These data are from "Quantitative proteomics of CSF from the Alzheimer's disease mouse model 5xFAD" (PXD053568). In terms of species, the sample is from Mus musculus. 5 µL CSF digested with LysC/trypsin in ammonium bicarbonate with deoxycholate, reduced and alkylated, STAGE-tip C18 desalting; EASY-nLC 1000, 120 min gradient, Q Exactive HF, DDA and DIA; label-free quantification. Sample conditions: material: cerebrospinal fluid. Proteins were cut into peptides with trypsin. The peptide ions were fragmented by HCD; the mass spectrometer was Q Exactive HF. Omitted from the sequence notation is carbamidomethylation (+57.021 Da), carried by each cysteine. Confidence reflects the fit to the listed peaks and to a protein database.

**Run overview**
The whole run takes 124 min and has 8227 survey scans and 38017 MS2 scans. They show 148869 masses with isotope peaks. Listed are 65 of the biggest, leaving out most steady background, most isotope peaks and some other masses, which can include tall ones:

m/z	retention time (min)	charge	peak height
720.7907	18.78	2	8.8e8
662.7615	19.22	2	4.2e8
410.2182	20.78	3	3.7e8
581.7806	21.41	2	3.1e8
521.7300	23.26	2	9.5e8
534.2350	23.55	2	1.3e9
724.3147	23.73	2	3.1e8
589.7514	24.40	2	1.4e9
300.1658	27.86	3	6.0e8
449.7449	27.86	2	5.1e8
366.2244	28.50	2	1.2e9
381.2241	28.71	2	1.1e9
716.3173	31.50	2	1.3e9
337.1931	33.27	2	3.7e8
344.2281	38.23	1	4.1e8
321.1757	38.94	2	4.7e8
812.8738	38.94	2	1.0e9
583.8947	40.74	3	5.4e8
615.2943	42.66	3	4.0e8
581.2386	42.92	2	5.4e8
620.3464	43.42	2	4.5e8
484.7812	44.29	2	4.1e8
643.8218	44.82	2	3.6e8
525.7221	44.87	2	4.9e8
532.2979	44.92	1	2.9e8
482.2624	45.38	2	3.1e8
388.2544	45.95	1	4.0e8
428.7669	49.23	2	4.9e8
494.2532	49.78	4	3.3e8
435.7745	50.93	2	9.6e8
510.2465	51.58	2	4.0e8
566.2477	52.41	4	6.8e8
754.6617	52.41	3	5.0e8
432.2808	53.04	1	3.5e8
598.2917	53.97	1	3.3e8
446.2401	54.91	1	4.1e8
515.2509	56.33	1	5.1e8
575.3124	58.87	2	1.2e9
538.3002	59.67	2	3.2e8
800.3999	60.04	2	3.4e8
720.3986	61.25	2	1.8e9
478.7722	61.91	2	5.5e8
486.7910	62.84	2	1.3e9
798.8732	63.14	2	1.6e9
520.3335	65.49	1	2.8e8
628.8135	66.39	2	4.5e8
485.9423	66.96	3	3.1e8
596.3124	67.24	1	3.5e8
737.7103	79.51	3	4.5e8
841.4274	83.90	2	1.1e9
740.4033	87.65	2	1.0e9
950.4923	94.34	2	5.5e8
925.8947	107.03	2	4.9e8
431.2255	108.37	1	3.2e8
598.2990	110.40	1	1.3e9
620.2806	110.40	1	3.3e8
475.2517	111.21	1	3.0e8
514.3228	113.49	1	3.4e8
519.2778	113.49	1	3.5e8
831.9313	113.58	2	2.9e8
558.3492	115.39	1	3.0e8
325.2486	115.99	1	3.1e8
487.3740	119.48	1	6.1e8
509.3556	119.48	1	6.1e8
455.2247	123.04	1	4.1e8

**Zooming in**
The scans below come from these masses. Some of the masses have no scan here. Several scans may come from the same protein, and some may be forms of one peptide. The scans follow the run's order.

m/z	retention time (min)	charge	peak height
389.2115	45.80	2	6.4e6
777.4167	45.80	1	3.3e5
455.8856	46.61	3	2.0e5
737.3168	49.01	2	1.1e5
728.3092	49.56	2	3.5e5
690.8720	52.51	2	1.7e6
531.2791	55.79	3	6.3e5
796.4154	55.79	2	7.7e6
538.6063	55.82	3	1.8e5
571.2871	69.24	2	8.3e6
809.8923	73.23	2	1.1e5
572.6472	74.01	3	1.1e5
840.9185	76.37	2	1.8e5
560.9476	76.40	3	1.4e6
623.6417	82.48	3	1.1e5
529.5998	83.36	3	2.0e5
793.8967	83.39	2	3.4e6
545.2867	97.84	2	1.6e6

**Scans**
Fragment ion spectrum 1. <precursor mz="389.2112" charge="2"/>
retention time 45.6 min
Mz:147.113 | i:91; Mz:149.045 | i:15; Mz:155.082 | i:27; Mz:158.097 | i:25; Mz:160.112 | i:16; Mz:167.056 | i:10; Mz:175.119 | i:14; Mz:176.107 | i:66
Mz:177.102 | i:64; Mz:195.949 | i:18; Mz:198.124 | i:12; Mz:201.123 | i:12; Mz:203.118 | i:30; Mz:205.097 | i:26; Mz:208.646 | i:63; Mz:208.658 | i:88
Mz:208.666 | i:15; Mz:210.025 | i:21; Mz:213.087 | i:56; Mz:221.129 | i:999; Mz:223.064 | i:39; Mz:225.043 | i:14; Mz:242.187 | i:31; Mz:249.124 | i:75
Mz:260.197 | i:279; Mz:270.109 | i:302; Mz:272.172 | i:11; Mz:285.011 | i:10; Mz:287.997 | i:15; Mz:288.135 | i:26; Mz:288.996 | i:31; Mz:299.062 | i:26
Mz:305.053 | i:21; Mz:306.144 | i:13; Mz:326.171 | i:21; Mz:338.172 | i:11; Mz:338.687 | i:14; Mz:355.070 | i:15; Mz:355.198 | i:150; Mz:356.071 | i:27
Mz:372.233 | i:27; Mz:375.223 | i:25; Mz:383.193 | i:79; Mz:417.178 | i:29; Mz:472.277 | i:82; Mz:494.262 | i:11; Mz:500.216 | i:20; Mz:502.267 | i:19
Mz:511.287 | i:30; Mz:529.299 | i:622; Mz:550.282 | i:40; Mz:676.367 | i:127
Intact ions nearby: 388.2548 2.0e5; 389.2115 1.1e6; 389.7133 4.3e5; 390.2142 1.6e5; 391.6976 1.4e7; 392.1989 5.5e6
Proposed sequence: TFGPDLK [very strong]
Source protein: Alpha-2-antiplasmin (Serpinf2, Q61247)
Annotated peaks: 147.113 y1, 260.197 y2, 375.223 y3, 472.277 y4, 529.299 y5, 676.367 y6, 338.687 y6^2, 249.124 b2, 306.144 b3, 242.187 y2-H2O, 511.287 y5-H2O, 288.135 b3-H2O, 500.216 b5-H2O, 221.129 a2, 155.082 internal GP, 177.102 internal FG-CO, 205.097 internal FG, 213.087 internal PD, 270.109 internal GPD, 326.171 internal PDL, 383.193 internal GPDL, 417.178 internal FGPD

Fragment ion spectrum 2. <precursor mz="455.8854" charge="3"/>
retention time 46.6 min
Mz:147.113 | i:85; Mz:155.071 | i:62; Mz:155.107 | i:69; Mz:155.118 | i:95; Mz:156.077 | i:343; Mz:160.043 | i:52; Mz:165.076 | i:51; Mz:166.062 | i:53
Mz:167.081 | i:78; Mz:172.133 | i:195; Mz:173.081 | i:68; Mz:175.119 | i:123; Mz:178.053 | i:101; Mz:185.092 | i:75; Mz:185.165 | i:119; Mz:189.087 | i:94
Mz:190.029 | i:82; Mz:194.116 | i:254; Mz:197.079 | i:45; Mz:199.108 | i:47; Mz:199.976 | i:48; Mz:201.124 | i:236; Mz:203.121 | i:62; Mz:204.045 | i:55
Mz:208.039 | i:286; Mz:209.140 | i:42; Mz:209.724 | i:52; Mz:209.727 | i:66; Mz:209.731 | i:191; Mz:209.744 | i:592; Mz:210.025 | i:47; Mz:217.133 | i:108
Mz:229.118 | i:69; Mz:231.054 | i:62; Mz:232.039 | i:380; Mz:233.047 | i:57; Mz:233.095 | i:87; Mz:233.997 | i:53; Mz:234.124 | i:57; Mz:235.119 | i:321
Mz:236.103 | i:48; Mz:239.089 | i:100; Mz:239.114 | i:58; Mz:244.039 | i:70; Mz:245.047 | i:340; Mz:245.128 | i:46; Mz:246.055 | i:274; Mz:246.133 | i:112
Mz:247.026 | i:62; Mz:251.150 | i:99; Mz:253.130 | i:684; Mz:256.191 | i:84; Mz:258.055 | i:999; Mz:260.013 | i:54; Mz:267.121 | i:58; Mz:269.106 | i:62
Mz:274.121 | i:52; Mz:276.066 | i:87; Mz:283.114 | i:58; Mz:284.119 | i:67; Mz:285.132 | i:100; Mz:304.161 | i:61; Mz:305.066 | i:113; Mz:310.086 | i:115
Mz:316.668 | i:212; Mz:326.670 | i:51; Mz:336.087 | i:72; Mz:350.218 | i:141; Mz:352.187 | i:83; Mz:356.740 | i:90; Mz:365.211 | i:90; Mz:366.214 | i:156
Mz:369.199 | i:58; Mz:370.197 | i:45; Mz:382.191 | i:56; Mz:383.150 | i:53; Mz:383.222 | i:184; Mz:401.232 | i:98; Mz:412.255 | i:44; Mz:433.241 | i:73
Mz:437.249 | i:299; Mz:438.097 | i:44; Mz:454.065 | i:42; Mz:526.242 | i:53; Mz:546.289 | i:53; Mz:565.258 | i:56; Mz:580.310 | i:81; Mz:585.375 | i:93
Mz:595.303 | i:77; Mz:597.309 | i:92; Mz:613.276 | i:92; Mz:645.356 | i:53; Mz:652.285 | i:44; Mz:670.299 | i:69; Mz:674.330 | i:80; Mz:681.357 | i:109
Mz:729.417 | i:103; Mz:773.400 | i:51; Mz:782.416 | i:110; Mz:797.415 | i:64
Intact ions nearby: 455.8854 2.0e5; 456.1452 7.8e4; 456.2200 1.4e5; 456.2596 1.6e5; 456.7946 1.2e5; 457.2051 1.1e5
Proposed sequence: VLHMNTGSCLPH [strong]
Source protein: Alpha-2-antiplasmin (Serpinf2, Q61247)
Annotated peaks: 156.077 y1, 253.130 y2, 366.214 y3, 526.242 y4, 613.276 y5, 670.299 y6, 350.218 b3, 595.303 b5, 235.119 y2-H2O, 652.285 y6-H2O, 185.165 a2

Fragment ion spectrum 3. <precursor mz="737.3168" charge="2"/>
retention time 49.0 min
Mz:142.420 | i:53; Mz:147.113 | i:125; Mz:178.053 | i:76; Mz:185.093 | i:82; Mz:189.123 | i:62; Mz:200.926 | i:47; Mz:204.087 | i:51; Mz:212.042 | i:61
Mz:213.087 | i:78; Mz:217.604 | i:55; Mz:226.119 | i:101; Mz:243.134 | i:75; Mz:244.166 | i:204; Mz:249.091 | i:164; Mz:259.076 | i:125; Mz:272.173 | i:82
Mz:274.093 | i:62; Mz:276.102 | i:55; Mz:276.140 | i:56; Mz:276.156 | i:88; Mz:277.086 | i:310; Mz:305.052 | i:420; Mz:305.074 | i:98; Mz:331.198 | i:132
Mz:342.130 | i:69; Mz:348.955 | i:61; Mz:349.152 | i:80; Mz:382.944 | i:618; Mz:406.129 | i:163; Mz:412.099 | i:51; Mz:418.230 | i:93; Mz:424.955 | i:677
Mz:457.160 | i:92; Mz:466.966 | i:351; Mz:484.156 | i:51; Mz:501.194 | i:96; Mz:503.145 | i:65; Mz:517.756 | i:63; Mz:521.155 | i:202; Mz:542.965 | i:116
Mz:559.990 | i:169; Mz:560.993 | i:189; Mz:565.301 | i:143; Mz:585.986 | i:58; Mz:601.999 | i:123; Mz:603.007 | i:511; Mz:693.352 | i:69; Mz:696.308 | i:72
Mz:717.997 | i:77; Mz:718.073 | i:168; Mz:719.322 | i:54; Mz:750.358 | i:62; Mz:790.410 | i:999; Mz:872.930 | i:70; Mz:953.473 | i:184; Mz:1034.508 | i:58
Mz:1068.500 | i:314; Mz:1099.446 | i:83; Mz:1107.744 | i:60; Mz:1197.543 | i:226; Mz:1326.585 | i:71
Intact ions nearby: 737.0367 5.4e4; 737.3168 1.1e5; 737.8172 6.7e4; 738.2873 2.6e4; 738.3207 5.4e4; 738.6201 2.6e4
Proposed sequence: M(ox)EEDYPQFSSPK [very strong]
Source protein: Alpha-2-antiplasmin (Serpinf2, Q61247)
Annotated peaks: 147.113 y1, 244.166 y2, 331.198 y3, 418.230 y4, 565.301 y5, 693.352 y6, 790.410 y7, 953.473 y8, 1068.500 y9, 1197.543 y10, 1326.585 y11, 277.086 b2, 406.129 b3, 521.155 b4, 213.087 b2-CH4SO, 259.076 b2-H2O, 342.130 b3-CH4SO, 457.160 b4-CH4SO, 503.145 b4-H2O, 249.091 a2

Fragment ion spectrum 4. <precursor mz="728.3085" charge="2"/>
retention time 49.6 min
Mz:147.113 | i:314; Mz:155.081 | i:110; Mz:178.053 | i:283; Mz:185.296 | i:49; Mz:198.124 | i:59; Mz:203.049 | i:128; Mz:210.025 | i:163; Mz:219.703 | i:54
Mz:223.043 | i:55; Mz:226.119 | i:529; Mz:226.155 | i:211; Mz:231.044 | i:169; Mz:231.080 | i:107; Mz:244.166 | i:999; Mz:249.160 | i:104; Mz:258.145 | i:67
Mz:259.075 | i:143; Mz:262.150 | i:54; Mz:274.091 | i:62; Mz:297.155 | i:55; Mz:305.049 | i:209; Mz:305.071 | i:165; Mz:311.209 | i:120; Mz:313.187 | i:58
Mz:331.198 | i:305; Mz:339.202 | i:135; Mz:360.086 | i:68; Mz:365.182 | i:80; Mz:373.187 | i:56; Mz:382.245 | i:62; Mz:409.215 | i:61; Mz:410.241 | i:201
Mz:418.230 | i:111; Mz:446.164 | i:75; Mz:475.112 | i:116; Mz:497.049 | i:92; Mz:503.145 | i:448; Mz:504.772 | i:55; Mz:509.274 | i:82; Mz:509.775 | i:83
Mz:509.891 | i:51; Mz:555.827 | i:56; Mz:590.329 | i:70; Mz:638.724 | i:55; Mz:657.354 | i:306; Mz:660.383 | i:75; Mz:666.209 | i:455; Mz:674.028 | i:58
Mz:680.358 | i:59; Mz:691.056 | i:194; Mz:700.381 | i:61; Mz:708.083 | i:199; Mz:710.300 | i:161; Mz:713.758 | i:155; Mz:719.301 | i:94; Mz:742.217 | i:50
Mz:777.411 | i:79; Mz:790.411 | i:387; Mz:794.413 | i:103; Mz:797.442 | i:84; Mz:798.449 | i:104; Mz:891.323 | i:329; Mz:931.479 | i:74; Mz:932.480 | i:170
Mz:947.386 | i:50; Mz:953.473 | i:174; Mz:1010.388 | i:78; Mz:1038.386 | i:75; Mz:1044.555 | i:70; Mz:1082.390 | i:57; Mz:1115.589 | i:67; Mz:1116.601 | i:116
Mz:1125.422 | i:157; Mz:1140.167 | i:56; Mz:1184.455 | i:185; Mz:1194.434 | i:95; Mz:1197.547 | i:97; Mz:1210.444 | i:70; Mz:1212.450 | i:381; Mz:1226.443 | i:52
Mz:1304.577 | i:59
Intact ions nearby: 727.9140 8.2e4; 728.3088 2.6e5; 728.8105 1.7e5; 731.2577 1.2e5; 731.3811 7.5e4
Against scan 3, this peptide measures about 18.02 Da lighter. The peaks in common include scan 3's y1, y2, y3, y4, y7, y8 and y10. Moved by the same mass: that scan's b2 to 259.075, b4 to 503.145.
Proposed sequence: M(ox)E(-h2o)EDYPQFSSPK [strong]
Source protein: Alpha-2-antiplasmin (Serpinf2, Q61247)
Annotated peaks: 147.113 y1, 244.166 y2, 331.198 y3, 418.230 y4, 790.411 y7, 953.473 y8, 1197.547 y10, 259.075 b2, 503.145 b4, 666.209 b5, 891.323 b7, 1038.386 b8, 1125.422 b9, 1212.450 b10, 226.155 y2-H2O, 313.187 y3-H2O, 1194.434 b10-H2O, 231.080 a2, 1010.388 a8, 1184.455 a10, 719.301 precursor-H2O^2, 198.124 internal PQ-CO, 226.119 internal PQ, 373.187 internal PQF

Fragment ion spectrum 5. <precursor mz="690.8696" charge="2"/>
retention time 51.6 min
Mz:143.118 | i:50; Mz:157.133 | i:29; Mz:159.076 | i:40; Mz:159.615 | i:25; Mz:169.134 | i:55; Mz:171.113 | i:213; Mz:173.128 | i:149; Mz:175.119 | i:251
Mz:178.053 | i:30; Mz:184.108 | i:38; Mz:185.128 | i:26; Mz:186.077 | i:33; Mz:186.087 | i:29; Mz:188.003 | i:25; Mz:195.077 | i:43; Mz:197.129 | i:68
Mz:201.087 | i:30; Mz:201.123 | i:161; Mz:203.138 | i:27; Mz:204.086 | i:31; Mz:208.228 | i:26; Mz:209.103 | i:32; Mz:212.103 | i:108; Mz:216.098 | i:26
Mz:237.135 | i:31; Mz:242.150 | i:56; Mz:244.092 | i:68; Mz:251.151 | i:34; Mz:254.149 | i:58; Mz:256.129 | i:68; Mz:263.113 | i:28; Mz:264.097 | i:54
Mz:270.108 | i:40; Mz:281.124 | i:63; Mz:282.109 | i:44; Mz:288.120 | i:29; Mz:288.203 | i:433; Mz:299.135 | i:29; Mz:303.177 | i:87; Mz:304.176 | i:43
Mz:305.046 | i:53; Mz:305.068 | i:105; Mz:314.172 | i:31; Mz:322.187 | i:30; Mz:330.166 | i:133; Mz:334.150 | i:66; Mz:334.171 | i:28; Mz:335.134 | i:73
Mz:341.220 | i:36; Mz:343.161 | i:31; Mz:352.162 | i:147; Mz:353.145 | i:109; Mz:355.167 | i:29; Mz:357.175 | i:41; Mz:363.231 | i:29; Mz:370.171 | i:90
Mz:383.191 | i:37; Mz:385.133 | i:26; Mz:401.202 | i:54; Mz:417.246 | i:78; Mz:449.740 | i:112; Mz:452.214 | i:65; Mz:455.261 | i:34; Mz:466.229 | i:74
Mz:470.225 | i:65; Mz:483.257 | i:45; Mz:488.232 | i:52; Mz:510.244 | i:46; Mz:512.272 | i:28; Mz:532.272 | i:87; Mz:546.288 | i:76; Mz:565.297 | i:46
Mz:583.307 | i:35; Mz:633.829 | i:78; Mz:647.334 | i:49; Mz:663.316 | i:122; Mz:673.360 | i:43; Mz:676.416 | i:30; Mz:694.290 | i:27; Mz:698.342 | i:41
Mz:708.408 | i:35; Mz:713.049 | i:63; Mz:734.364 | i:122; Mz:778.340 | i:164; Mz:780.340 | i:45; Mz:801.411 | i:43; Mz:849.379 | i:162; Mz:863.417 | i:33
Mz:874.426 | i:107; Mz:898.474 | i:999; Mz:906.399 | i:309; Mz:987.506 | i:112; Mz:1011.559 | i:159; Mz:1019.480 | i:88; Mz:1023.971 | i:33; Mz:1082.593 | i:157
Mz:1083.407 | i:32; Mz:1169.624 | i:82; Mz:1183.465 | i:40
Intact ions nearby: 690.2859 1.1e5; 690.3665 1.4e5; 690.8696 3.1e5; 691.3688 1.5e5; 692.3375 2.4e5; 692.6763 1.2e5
Proposed sequence: NPSALPQLQEQR [very strong]
Source protein: Alpha-2-antiplasmin (Serpinf2, Q61247)
Annotated peaks: 175.119 y1, 303.177 y2, 673.360 y5, 898.474 y7, 449.740 y7^2, 1011.559 y8, 1082.593 y9, 1169.624 y10, 212.103 b2, 299.135 b3, 370.171 b4, 483.257 b5, 195.077 b2-NH3, 281.124 b3-H2O, 282.109 b3-NH3, 352.162 b4-H2O, 353.145 b4-NH3, 466.229 b5-NH3, 184.108 a2, 455.261 a5, 256.129 internal PSA

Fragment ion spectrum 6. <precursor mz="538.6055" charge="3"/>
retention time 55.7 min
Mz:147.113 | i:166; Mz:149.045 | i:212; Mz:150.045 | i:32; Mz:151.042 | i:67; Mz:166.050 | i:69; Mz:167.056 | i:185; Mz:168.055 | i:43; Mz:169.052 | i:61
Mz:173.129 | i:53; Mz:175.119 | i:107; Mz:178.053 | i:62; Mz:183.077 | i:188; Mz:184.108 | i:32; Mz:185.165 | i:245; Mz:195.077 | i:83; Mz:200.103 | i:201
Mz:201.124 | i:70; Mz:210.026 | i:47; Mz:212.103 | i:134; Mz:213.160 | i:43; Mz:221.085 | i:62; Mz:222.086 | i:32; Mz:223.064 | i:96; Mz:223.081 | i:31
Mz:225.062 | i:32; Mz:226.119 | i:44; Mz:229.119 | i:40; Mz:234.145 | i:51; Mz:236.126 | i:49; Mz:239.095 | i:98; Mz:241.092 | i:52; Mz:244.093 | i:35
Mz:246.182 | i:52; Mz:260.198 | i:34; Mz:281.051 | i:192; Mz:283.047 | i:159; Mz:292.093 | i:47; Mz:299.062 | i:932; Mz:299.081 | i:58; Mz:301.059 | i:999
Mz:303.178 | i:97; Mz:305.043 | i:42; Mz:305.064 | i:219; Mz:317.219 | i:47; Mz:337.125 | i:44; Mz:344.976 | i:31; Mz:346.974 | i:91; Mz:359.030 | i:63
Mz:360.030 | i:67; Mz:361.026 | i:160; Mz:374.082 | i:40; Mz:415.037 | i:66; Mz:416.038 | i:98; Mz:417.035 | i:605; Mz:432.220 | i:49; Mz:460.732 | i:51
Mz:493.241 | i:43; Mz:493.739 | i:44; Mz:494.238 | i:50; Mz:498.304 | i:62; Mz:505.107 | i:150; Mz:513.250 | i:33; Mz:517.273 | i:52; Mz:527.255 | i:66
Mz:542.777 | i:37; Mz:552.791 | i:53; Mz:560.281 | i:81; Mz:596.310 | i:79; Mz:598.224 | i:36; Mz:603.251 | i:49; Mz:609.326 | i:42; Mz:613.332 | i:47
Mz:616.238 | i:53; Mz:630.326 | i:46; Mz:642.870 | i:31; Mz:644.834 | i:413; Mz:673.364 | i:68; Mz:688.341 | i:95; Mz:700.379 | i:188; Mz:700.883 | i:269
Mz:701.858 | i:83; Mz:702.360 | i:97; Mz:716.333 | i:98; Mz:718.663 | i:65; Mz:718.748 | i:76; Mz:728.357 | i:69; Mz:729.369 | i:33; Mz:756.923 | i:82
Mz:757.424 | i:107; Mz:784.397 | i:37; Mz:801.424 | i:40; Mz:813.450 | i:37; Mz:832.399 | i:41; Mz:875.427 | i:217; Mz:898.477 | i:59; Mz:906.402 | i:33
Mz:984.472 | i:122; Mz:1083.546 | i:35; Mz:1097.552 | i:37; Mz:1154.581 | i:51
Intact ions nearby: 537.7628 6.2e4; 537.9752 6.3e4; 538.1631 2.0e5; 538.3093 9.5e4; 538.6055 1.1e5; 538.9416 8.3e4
Proposed sequence: none found

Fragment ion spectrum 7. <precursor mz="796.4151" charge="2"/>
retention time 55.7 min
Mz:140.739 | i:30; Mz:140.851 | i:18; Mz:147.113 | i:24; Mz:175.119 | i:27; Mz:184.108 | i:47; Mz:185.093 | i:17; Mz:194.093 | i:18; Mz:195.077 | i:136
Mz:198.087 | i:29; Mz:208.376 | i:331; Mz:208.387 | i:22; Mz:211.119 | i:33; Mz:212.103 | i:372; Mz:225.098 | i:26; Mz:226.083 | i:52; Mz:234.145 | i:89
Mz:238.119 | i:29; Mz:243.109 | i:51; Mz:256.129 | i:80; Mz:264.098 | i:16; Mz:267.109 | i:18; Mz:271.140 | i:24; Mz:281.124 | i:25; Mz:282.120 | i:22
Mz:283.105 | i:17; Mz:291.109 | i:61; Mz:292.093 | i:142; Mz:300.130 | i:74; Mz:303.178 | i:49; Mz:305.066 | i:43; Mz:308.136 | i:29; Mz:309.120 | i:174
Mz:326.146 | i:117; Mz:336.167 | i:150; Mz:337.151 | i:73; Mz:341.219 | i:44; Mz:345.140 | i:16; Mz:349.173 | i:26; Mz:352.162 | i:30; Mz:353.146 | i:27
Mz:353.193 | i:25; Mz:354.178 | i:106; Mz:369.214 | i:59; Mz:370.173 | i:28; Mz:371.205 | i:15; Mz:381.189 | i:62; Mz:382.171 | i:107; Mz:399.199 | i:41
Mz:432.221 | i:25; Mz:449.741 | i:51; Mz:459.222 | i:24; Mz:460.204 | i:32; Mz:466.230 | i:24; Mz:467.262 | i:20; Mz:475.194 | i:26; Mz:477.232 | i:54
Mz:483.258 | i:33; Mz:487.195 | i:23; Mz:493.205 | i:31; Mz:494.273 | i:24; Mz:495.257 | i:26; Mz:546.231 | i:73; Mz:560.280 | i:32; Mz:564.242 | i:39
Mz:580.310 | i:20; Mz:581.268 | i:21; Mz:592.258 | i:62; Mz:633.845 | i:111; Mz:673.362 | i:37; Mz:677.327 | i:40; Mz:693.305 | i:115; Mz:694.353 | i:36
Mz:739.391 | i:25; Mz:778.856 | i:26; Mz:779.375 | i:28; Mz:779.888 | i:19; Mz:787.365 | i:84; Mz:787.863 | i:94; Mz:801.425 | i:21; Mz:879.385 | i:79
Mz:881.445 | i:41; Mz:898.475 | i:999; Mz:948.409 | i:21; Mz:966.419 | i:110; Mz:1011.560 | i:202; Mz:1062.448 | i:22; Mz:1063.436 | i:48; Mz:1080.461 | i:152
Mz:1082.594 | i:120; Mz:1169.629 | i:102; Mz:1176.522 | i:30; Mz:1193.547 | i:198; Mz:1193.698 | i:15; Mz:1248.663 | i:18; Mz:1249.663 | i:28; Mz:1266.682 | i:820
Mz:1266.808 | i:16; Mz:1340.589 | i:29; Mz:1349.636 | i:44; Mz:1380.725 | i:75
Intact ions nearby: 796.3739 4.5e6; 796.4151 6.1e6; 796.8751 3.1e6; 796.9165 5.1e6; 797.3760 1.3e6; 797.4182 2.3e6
Against scan 5, this peptide measures about 211.09 Da heavier. The peaks in common include that scan's y1, y2, y5, y7, y7^2, y8, y9 and y10. Shifted by that mass: scan 5's b4 to 581.268 (b6 here), b5 to 694.353 (b7 here).
Proposed sequence: NPNPSALPQLQEQR [very strong]
Source protein: Alpha-2-antiplasmin (Serpinf2, Q61247)
Annotated peaks: 175.119 y1, 303.178 y2, 432.221 y3, 560.280 y4, 673.362 y5, 801.425 y6, 898.475 y7, 449.741 y7^2, 1011.560 y8, 1082.594 y9, 1169.629 y10, 1266.682 y11, 633.845 y11^2, 1380.725 y12, 739.391 y13^2, 212.103 b2, 326.146 b3, 581.268 b6, 694.353 b7, 881.445 y7-NH3, 1248.663 y11-H2O, 1249.663 y11-NH3, 194.093 b2-H2O, 195.077 b2-NH3, 308.136 b3-H2O, 309.120 b3-NH3, 493.205 b5-NH3, 564.242 b6-NH3, 677.327 b7-NH3, 184.108 a2, 185.093 internal PS, 238.119 internal PSA-H2O, 256.129 internal PSA, 369.214 internal PSAL, 370.173 internal NPSA, 467.262 internal PQLQ, 580.310 internal PNPSAL

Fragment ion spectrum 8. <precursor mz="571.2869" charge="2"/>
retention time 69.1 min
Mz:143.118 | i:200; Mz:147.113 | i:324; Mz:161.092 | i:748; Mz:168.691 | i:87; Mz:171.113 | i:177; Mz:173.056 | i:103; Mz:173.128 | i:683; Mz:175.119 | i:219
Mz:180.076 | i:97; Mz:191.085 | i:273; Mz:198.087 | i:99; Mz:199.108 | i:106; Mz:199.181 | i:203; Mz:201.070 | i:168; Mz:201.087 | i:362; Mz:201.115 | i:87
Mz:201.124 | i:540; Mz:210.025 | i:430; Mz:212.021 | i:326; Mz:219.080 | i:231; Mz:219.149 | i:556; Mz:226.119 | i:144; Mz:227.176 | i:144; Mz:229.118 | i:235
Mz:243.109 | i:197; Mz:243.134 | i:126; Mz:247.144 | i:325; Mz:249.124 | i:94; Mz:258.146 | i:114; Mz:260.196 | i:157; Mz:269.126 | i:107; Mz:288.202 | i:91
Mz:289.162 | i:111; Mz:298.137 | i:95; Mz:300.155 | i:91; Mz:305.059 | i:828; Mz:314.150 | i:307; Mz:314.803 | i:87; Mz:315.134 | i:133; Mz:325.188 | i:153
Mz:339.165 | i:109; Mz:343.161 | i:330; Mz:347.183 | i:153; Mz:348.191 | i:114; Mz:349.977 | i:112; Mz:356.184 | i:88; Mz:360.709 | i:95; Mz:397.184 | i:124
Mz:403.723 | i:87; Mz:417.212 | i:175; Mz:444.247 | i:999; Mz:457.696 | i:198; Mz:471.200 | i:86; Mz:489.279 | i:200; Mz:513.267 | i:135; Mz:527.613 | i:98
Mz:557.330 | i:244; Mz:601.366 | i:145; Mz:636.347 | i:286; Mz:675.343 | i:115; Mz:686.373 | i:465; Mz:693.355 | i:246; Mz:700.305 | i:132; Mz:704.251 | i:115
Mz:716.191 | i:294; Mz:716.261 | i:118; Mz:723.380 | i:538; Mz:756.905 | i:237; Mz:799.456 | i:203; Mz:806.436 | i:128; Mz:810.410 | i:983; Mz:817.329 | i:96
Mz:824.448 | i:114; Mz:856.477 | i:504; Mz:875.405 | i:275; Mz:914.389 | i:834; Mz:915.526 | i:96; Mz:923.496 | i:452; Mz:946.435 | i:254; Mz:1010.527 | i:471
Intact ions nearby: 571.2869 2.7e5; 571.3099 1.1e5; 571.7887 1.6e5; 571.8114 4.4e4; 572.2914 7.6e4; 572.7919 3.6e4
Proposed sequence: MSLSSFTVNR [very strong]
Source protein: Alpha-2-antiplasmin (Serpinf2, Q61247)
Annotated peaks: 175.119 y1, 289.162 y2, 489.279 y4, 636.347 y5, 723.380 y6, 810.410 y7, 923.496 y8, 1010.527 y9, 219.080 b2, 201.070 b2-H2O, 314.150 b3-H2O, 191.085 a2, 348.191 internal FTV

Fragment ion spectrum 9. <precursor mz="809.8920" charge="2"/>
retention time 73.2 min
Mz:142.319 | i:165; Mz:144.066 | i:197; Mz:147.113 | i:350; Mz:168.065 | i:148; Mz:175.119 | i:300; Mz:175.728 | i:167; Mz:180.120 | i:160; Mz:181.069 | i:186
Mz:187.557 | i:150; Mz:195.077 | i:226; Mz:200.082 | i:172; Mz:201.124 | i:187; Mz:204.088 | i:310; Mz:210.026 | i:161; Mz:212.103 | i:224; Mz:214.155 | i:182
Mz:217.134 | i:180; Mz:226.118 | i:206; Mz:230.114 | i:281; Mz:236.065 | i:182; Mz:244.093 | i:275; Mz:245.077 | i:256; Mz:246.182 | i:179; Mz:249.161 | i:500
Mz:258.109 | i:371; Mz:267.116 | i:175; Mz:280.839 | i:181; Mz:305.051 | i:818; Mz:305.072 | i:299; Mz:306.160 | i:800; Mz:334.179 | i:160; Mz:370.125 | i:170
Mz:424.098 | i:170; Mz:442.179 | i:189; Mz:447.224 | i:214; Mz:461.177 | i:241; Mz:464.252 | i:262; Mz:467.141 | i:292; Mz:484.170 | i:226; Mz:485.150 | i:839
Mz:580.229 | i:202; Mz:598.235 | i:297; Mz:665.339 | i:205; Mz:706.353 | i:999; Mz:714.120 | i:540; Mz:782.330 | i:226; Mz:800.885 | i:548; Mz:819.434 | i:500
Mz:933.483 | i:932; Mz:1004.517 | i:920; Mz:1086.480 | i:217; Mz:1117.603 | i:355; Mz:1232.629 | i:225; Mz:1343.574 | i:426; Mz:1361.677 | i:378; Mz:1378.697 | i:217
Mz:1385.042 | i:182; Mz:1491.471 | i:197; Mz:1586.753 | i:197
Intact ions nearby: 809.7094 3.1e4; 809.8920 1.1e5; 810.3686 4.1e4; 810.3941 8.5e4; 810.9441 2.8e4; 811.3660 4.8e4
Proposed sequence: QEEDLANINQW(diox)VK [strong]
Source protein: Alpha-2-antiplasmin (Serpinf2, Q61247)
Annotated peaks: 147.113 y1, 246.182 y2, 464.252 y3, 706.353 y5, 819.434 y6, 933.483 y7, 1004.517 y8, 1117.603 y9, 1232.629 y10, 1361.677 y11, 258.109 b2, 447.224 y3-NH3, 370.125 b3-NH3, 484.170 b4-H2O, 485.150 b4-NH3, 598.235 b5-NH3, 782.330 b7-H2O, 230.114 a2, 800.885 precursor-H2O^2, 245.077 internal ED, 461.177 internal NQW(diox)

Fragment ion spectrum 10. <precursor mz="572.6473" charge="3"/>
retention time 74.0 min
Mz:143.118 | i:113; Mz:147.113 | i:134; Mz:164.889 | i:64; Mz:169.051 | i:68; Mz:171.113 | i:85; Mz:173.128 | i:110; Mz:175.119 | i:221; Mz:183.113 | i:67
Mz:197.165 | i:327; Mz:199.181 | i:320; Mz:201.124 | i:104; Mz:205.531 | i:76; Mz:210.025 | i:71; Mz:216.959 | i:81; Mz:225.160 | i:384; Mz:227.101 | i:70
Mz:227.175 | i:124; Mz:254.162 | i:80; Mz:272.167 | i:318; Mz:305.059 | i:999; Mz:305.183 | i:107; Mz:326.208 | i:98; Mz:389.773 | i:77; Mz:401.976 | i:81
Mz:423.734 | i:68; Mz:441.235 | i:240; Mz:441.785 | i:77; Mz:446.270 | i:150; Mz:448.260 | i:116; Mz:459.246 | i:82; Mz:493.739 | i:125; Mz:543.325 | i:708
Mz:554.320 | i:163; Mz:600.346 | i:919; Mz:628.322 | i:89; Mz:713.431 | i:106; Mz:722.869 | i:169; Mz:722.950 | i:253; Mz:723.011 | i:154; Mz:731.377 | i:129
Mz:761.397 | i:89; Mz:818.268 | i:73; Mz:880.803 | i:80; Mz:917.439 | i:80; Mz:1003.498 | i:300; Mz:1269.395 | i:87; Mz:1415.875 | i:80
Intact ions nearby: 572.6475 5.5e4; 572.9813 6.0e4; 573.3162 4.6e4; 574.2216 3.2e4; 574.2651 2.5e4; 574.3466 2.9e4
Proposed sequence: LLSHFYQNLGPGTIR [very strong]
Source protein: Alpha-2-antiplasmin (Serpinf2, Q61247)
Annotated peaks: 175.119 y1, 446.270 y4, 543.325 y5, 272.167 y5^2, 600.346 y6, 713.431 y7, 227.175 b2, 761.397 b6, 1003.498 b8, 493.739 b8-NH3^2, 199.181 a2

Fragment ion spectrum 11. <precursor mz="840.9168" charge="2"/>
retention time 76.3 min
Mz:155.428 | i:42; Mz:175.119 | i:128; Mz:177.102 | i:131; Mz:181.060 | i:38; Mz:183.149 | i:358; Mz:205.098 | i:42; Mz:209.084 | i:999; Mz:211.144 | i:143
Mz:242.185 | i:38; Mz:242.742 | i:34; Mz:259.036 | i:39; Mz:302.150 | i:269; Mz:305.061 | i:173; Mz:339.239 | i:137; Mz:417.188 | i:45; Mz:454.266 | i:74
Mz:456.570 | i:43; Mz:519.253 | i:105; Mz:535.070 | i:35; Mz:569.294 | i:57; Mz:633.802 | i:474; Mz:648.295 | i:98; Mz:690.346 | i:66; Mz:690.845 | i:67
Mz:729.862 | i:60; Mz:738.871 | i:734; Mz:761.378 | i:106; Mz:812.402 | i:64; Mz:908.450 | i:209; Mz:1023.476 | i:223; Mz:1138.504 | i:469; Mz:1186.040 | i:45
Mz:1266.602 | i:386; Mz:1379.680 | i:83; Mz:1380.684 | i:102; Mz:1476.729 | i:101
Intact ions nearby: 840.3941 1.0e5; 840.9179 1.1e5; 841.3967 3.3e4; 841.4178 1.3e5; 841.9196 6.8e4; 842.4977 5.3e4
Proposed sequence: GFPIKDDFLEQSER [very strong]
Source protein: Alpha-2-antiplasmin (Serpinf2, Q61247)
Annotated peaks: 175.119 y1, 519.253 y4, 648.295 y5, 761.378 y6, 908.450 y7, 1023.476 y8, 1138.504 y9, 1266.602 y10, 633.802 y10^2, 1379.680 y11, 690.346 y11^2, 1476.729 y12, 738.871 y12^2, 812.402 y13^2, 205.098 b2, 302.150 b3, 729.862 y12-H2O^2, 177.102 a2, 183.149 internal PI-CO, 211.144 internal PI, 242.185 internal IK, 339.239 internal PIK, 454.266 internal PIKD, 569.294 internal PIKDD, 690.845 y11^2 13C, 1380.684 y11 13C

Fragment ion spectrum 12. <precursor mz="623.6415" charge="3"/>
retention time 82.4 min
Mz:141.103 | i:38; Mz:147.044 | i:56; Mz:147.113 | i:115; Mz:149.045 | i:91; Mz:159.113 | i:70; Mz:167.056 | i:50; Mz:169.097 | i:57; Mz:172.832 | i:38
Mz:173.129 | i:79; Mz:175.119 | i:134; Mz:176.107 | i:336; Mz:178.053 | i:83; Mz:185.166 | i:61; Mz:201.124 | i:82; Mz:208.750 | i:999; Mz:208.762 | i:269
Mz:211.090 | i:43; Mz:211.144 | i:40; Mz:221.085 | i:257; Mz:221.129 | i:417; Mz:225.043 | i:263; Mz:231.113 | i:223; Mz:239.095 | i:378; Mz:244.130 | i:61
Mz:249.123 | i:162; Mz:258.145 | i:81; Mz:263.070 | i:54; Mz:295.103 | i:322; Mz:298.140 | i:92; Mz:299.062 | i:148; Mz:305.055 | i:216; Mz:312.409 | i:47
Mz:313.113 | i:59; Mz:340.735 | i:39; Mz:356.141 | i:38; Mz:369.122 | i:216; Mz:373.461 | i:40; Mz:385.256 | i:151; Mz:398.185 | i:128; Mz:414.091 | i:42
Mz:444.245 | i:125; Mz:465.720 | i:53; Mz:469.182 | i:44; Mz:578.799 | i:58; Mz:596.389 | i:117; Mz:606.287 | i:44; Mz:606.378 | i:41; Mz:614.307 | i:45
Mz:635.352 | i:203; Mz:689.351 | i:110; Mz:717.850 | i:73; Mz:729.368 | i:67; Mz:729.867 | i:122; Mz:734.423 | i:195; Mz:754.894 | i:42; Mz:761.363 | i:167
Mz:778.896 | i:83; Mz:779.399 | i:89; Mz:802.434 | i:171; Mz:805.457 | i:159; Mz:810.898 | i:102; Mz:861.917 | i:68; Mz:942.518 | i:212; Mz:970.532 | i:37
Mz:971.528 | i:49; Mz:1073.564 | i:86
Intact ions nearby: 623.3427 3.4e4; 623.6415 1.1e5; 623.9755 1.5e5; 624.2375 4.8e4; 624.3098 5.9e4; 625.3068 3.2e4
Proposed sequence: FTVSVDM(ox)MHAVSYPLR [strong]; or FTVSVDMM(ox)HAVSYPLR [very weak]
Source protein: Alpha-2-antiplasmin (Serpinf2, Q61247)
Annotated peaks, assuming the first: 175.119 y1, 385.256 y3, 635.352 y5, 734.423 y6, 805.457 y7, 942.518 y8, 1073.564 y9, 717.850 y12^2, 761.363 y13^2, 810.898 y14^2, 249.123 b2, 729.368 y13-CH4SO^2, 778.896 y14-CH4SO^2, 231.113 b2-H2O, 221.129 a2, 258.145 internal AVS, 779.399 y14-CH4SO^2 13C

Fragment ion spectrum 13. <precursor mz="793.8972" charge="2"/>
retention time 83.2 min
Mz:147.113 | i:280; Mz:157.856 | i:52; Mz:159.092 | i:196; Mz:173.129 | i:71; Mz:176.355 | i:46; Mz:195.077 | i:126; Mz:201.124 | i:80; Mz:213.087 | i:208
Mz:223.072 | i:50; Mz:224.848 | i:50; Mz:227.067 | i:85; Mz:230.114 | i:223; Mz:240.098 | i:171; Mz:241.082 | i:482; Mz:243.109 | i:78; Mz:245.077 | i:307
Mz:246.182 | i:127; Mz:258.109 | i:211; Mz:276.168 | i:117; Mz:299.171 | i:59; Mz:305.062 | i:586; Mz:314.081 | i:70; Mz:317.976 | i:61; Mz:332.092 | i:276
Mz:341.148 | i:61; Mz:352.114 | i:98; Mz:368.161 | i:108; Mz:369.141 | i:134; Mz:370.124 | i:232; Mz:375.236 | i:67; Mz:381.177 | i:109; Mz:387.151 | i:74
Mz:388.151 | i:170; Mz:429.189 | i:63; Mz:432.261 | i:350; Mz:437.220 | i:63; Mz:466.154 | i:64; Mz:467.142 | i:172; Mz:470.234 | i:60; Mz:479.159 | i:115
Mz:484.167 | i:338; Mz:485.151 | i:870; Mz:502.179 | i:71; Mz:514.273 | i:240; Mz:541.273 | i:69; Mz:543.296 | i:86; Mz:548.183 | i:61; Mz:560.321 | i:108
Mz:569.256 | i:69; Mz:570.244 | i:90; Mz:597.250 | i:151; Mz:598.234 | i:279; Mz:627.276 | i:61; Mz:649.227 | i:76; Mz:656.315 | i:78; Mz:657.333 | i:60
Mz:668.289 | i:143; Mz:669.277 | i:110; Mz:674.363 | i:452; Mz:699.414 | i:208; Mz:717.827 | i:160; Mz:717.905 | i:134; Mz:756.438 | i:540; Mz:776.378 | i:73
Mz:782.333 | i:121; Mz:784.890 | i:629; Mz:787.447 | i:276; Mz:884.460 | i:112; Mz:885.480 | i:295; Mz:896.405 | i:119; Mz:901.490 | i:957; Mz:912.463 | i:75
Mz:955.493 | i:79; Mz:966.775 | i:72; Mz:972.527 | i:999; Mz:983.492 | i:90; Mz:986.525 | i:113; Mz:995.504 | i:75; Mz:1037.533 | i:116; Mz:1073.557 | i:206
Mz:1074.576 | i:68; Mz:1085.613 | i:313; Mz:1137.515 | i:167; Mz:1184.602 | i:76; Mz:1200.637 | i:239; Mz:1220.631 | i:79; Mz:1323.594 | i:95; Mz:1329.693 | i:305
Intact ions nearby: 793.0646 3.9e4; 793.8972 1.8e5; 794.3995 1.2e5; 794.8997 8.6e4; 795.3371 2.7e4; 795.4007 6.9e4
Relative to scan 9, this peptide measures about 31.99 Da lighter. Recurring here: that scan's b2, y1 and y2. Shifted by that mass: scan 9's y3 to 432.261, y5 to 674.363, y6 to 787.447, y7 to 901.490, y8 to 972.527.
Proposed sequence: QEEDLANINQWVK [very strong]
Source protein: Alpha-2-antiplasmin (Serpinf2, Q61247)
Annotated peaks: 147.113 y1, 246.182 y2, 432.261 y3, 560.321 y4, 674.363 y5, 787.447 y6, 901.490 y7, 972.527 y8, 1085.613 y9, 1200.637 y10, 1329.693 y11, 258.109 b2, 387.151 b3, 502.179 b4, 543.296 y4-NH3, 657.333 y5-NH3, 884.460 y7-NH3, 955.493 y8-NH3, 240.098 b2-H2O, 241.082 b2-NH3, 369.141 b3-H2O, 370.124 b3-NH3, 484.167 b4-H2O, 485.151 b4-NH3, 597.250 b5-H2O, 598.234 b5-NH3, 668.289 b6-H2O, 669.277 b6-NH3, 782.333 b7-H2O, 896.405 b8-NH3, 1137.515 b10-H2O, 1323.594 b11-H2O, 230.114 a2, 784.890 precursor-H2O^2, 227.067 internal ED-H2O, 243.109 internal NQ, 245.077 internal ED, 299.171 internal LAN, 429.189 internal NQW, 470.234 internal NINQ, 159.092 immonium W

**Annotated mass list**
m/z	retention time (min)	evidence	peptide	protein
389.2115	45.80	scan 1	TFGPDLK	Serpinf2
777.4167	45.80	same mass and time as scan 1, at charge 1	TFGPDLK	Serpinf2
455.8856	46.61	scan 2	VLHMNTGSCLPH	Serpinf2
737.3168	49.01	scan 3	M(ox)EEDYPQFSSPK	Serpinf2
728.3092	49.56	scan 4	M(ox)E(-h2o)EDYPQFSSPK	Serpinf2
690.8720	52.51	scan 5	NPSALPQLQEQR	Serpinf2
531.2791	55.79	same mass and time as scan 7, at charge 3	NPNPSALPQLQEQR	Serpinf2
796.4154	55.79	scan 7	NPNPSALPQLQEQR	Serpinf2
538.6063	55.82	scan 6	unlabelled	-
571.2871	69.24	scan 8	MSLSSFTVNR	Serpinf2
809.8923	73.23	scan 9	QEEDLANINQW(diox)VK	Serpinf2
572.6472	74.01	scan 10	LLSHFYQNLGPGTIR	Serpinf2
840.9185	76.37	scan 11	GFPIKDDFLEQSER	Serpinf2
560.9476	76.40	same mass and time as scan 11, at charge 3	GFPIKDDFLEQSER	Serpinf2
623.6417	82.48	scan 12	FTVSVDM(ox)MHAVSYPLR (site uncertain)	Serpinf2
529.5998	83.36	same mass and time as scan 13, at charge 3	QEEDLANINQWVK	Serpinf2
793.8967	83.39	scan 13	QEEDLANINQWVK	Serpinf2
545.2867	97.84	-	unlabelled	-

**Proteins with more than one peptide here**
- Scans 1, 2, 3, 4, 5, 7, 8, 9, 10, 11, 12 and 13: 10 peptides of Alpha-2-antiplasmin (Serpinf2, Q61247). These scans cover residues 135-161, 171-184, 197-209, 261-276, 404-413, 435-448, 469-475 and 480-491 of its 491 residues.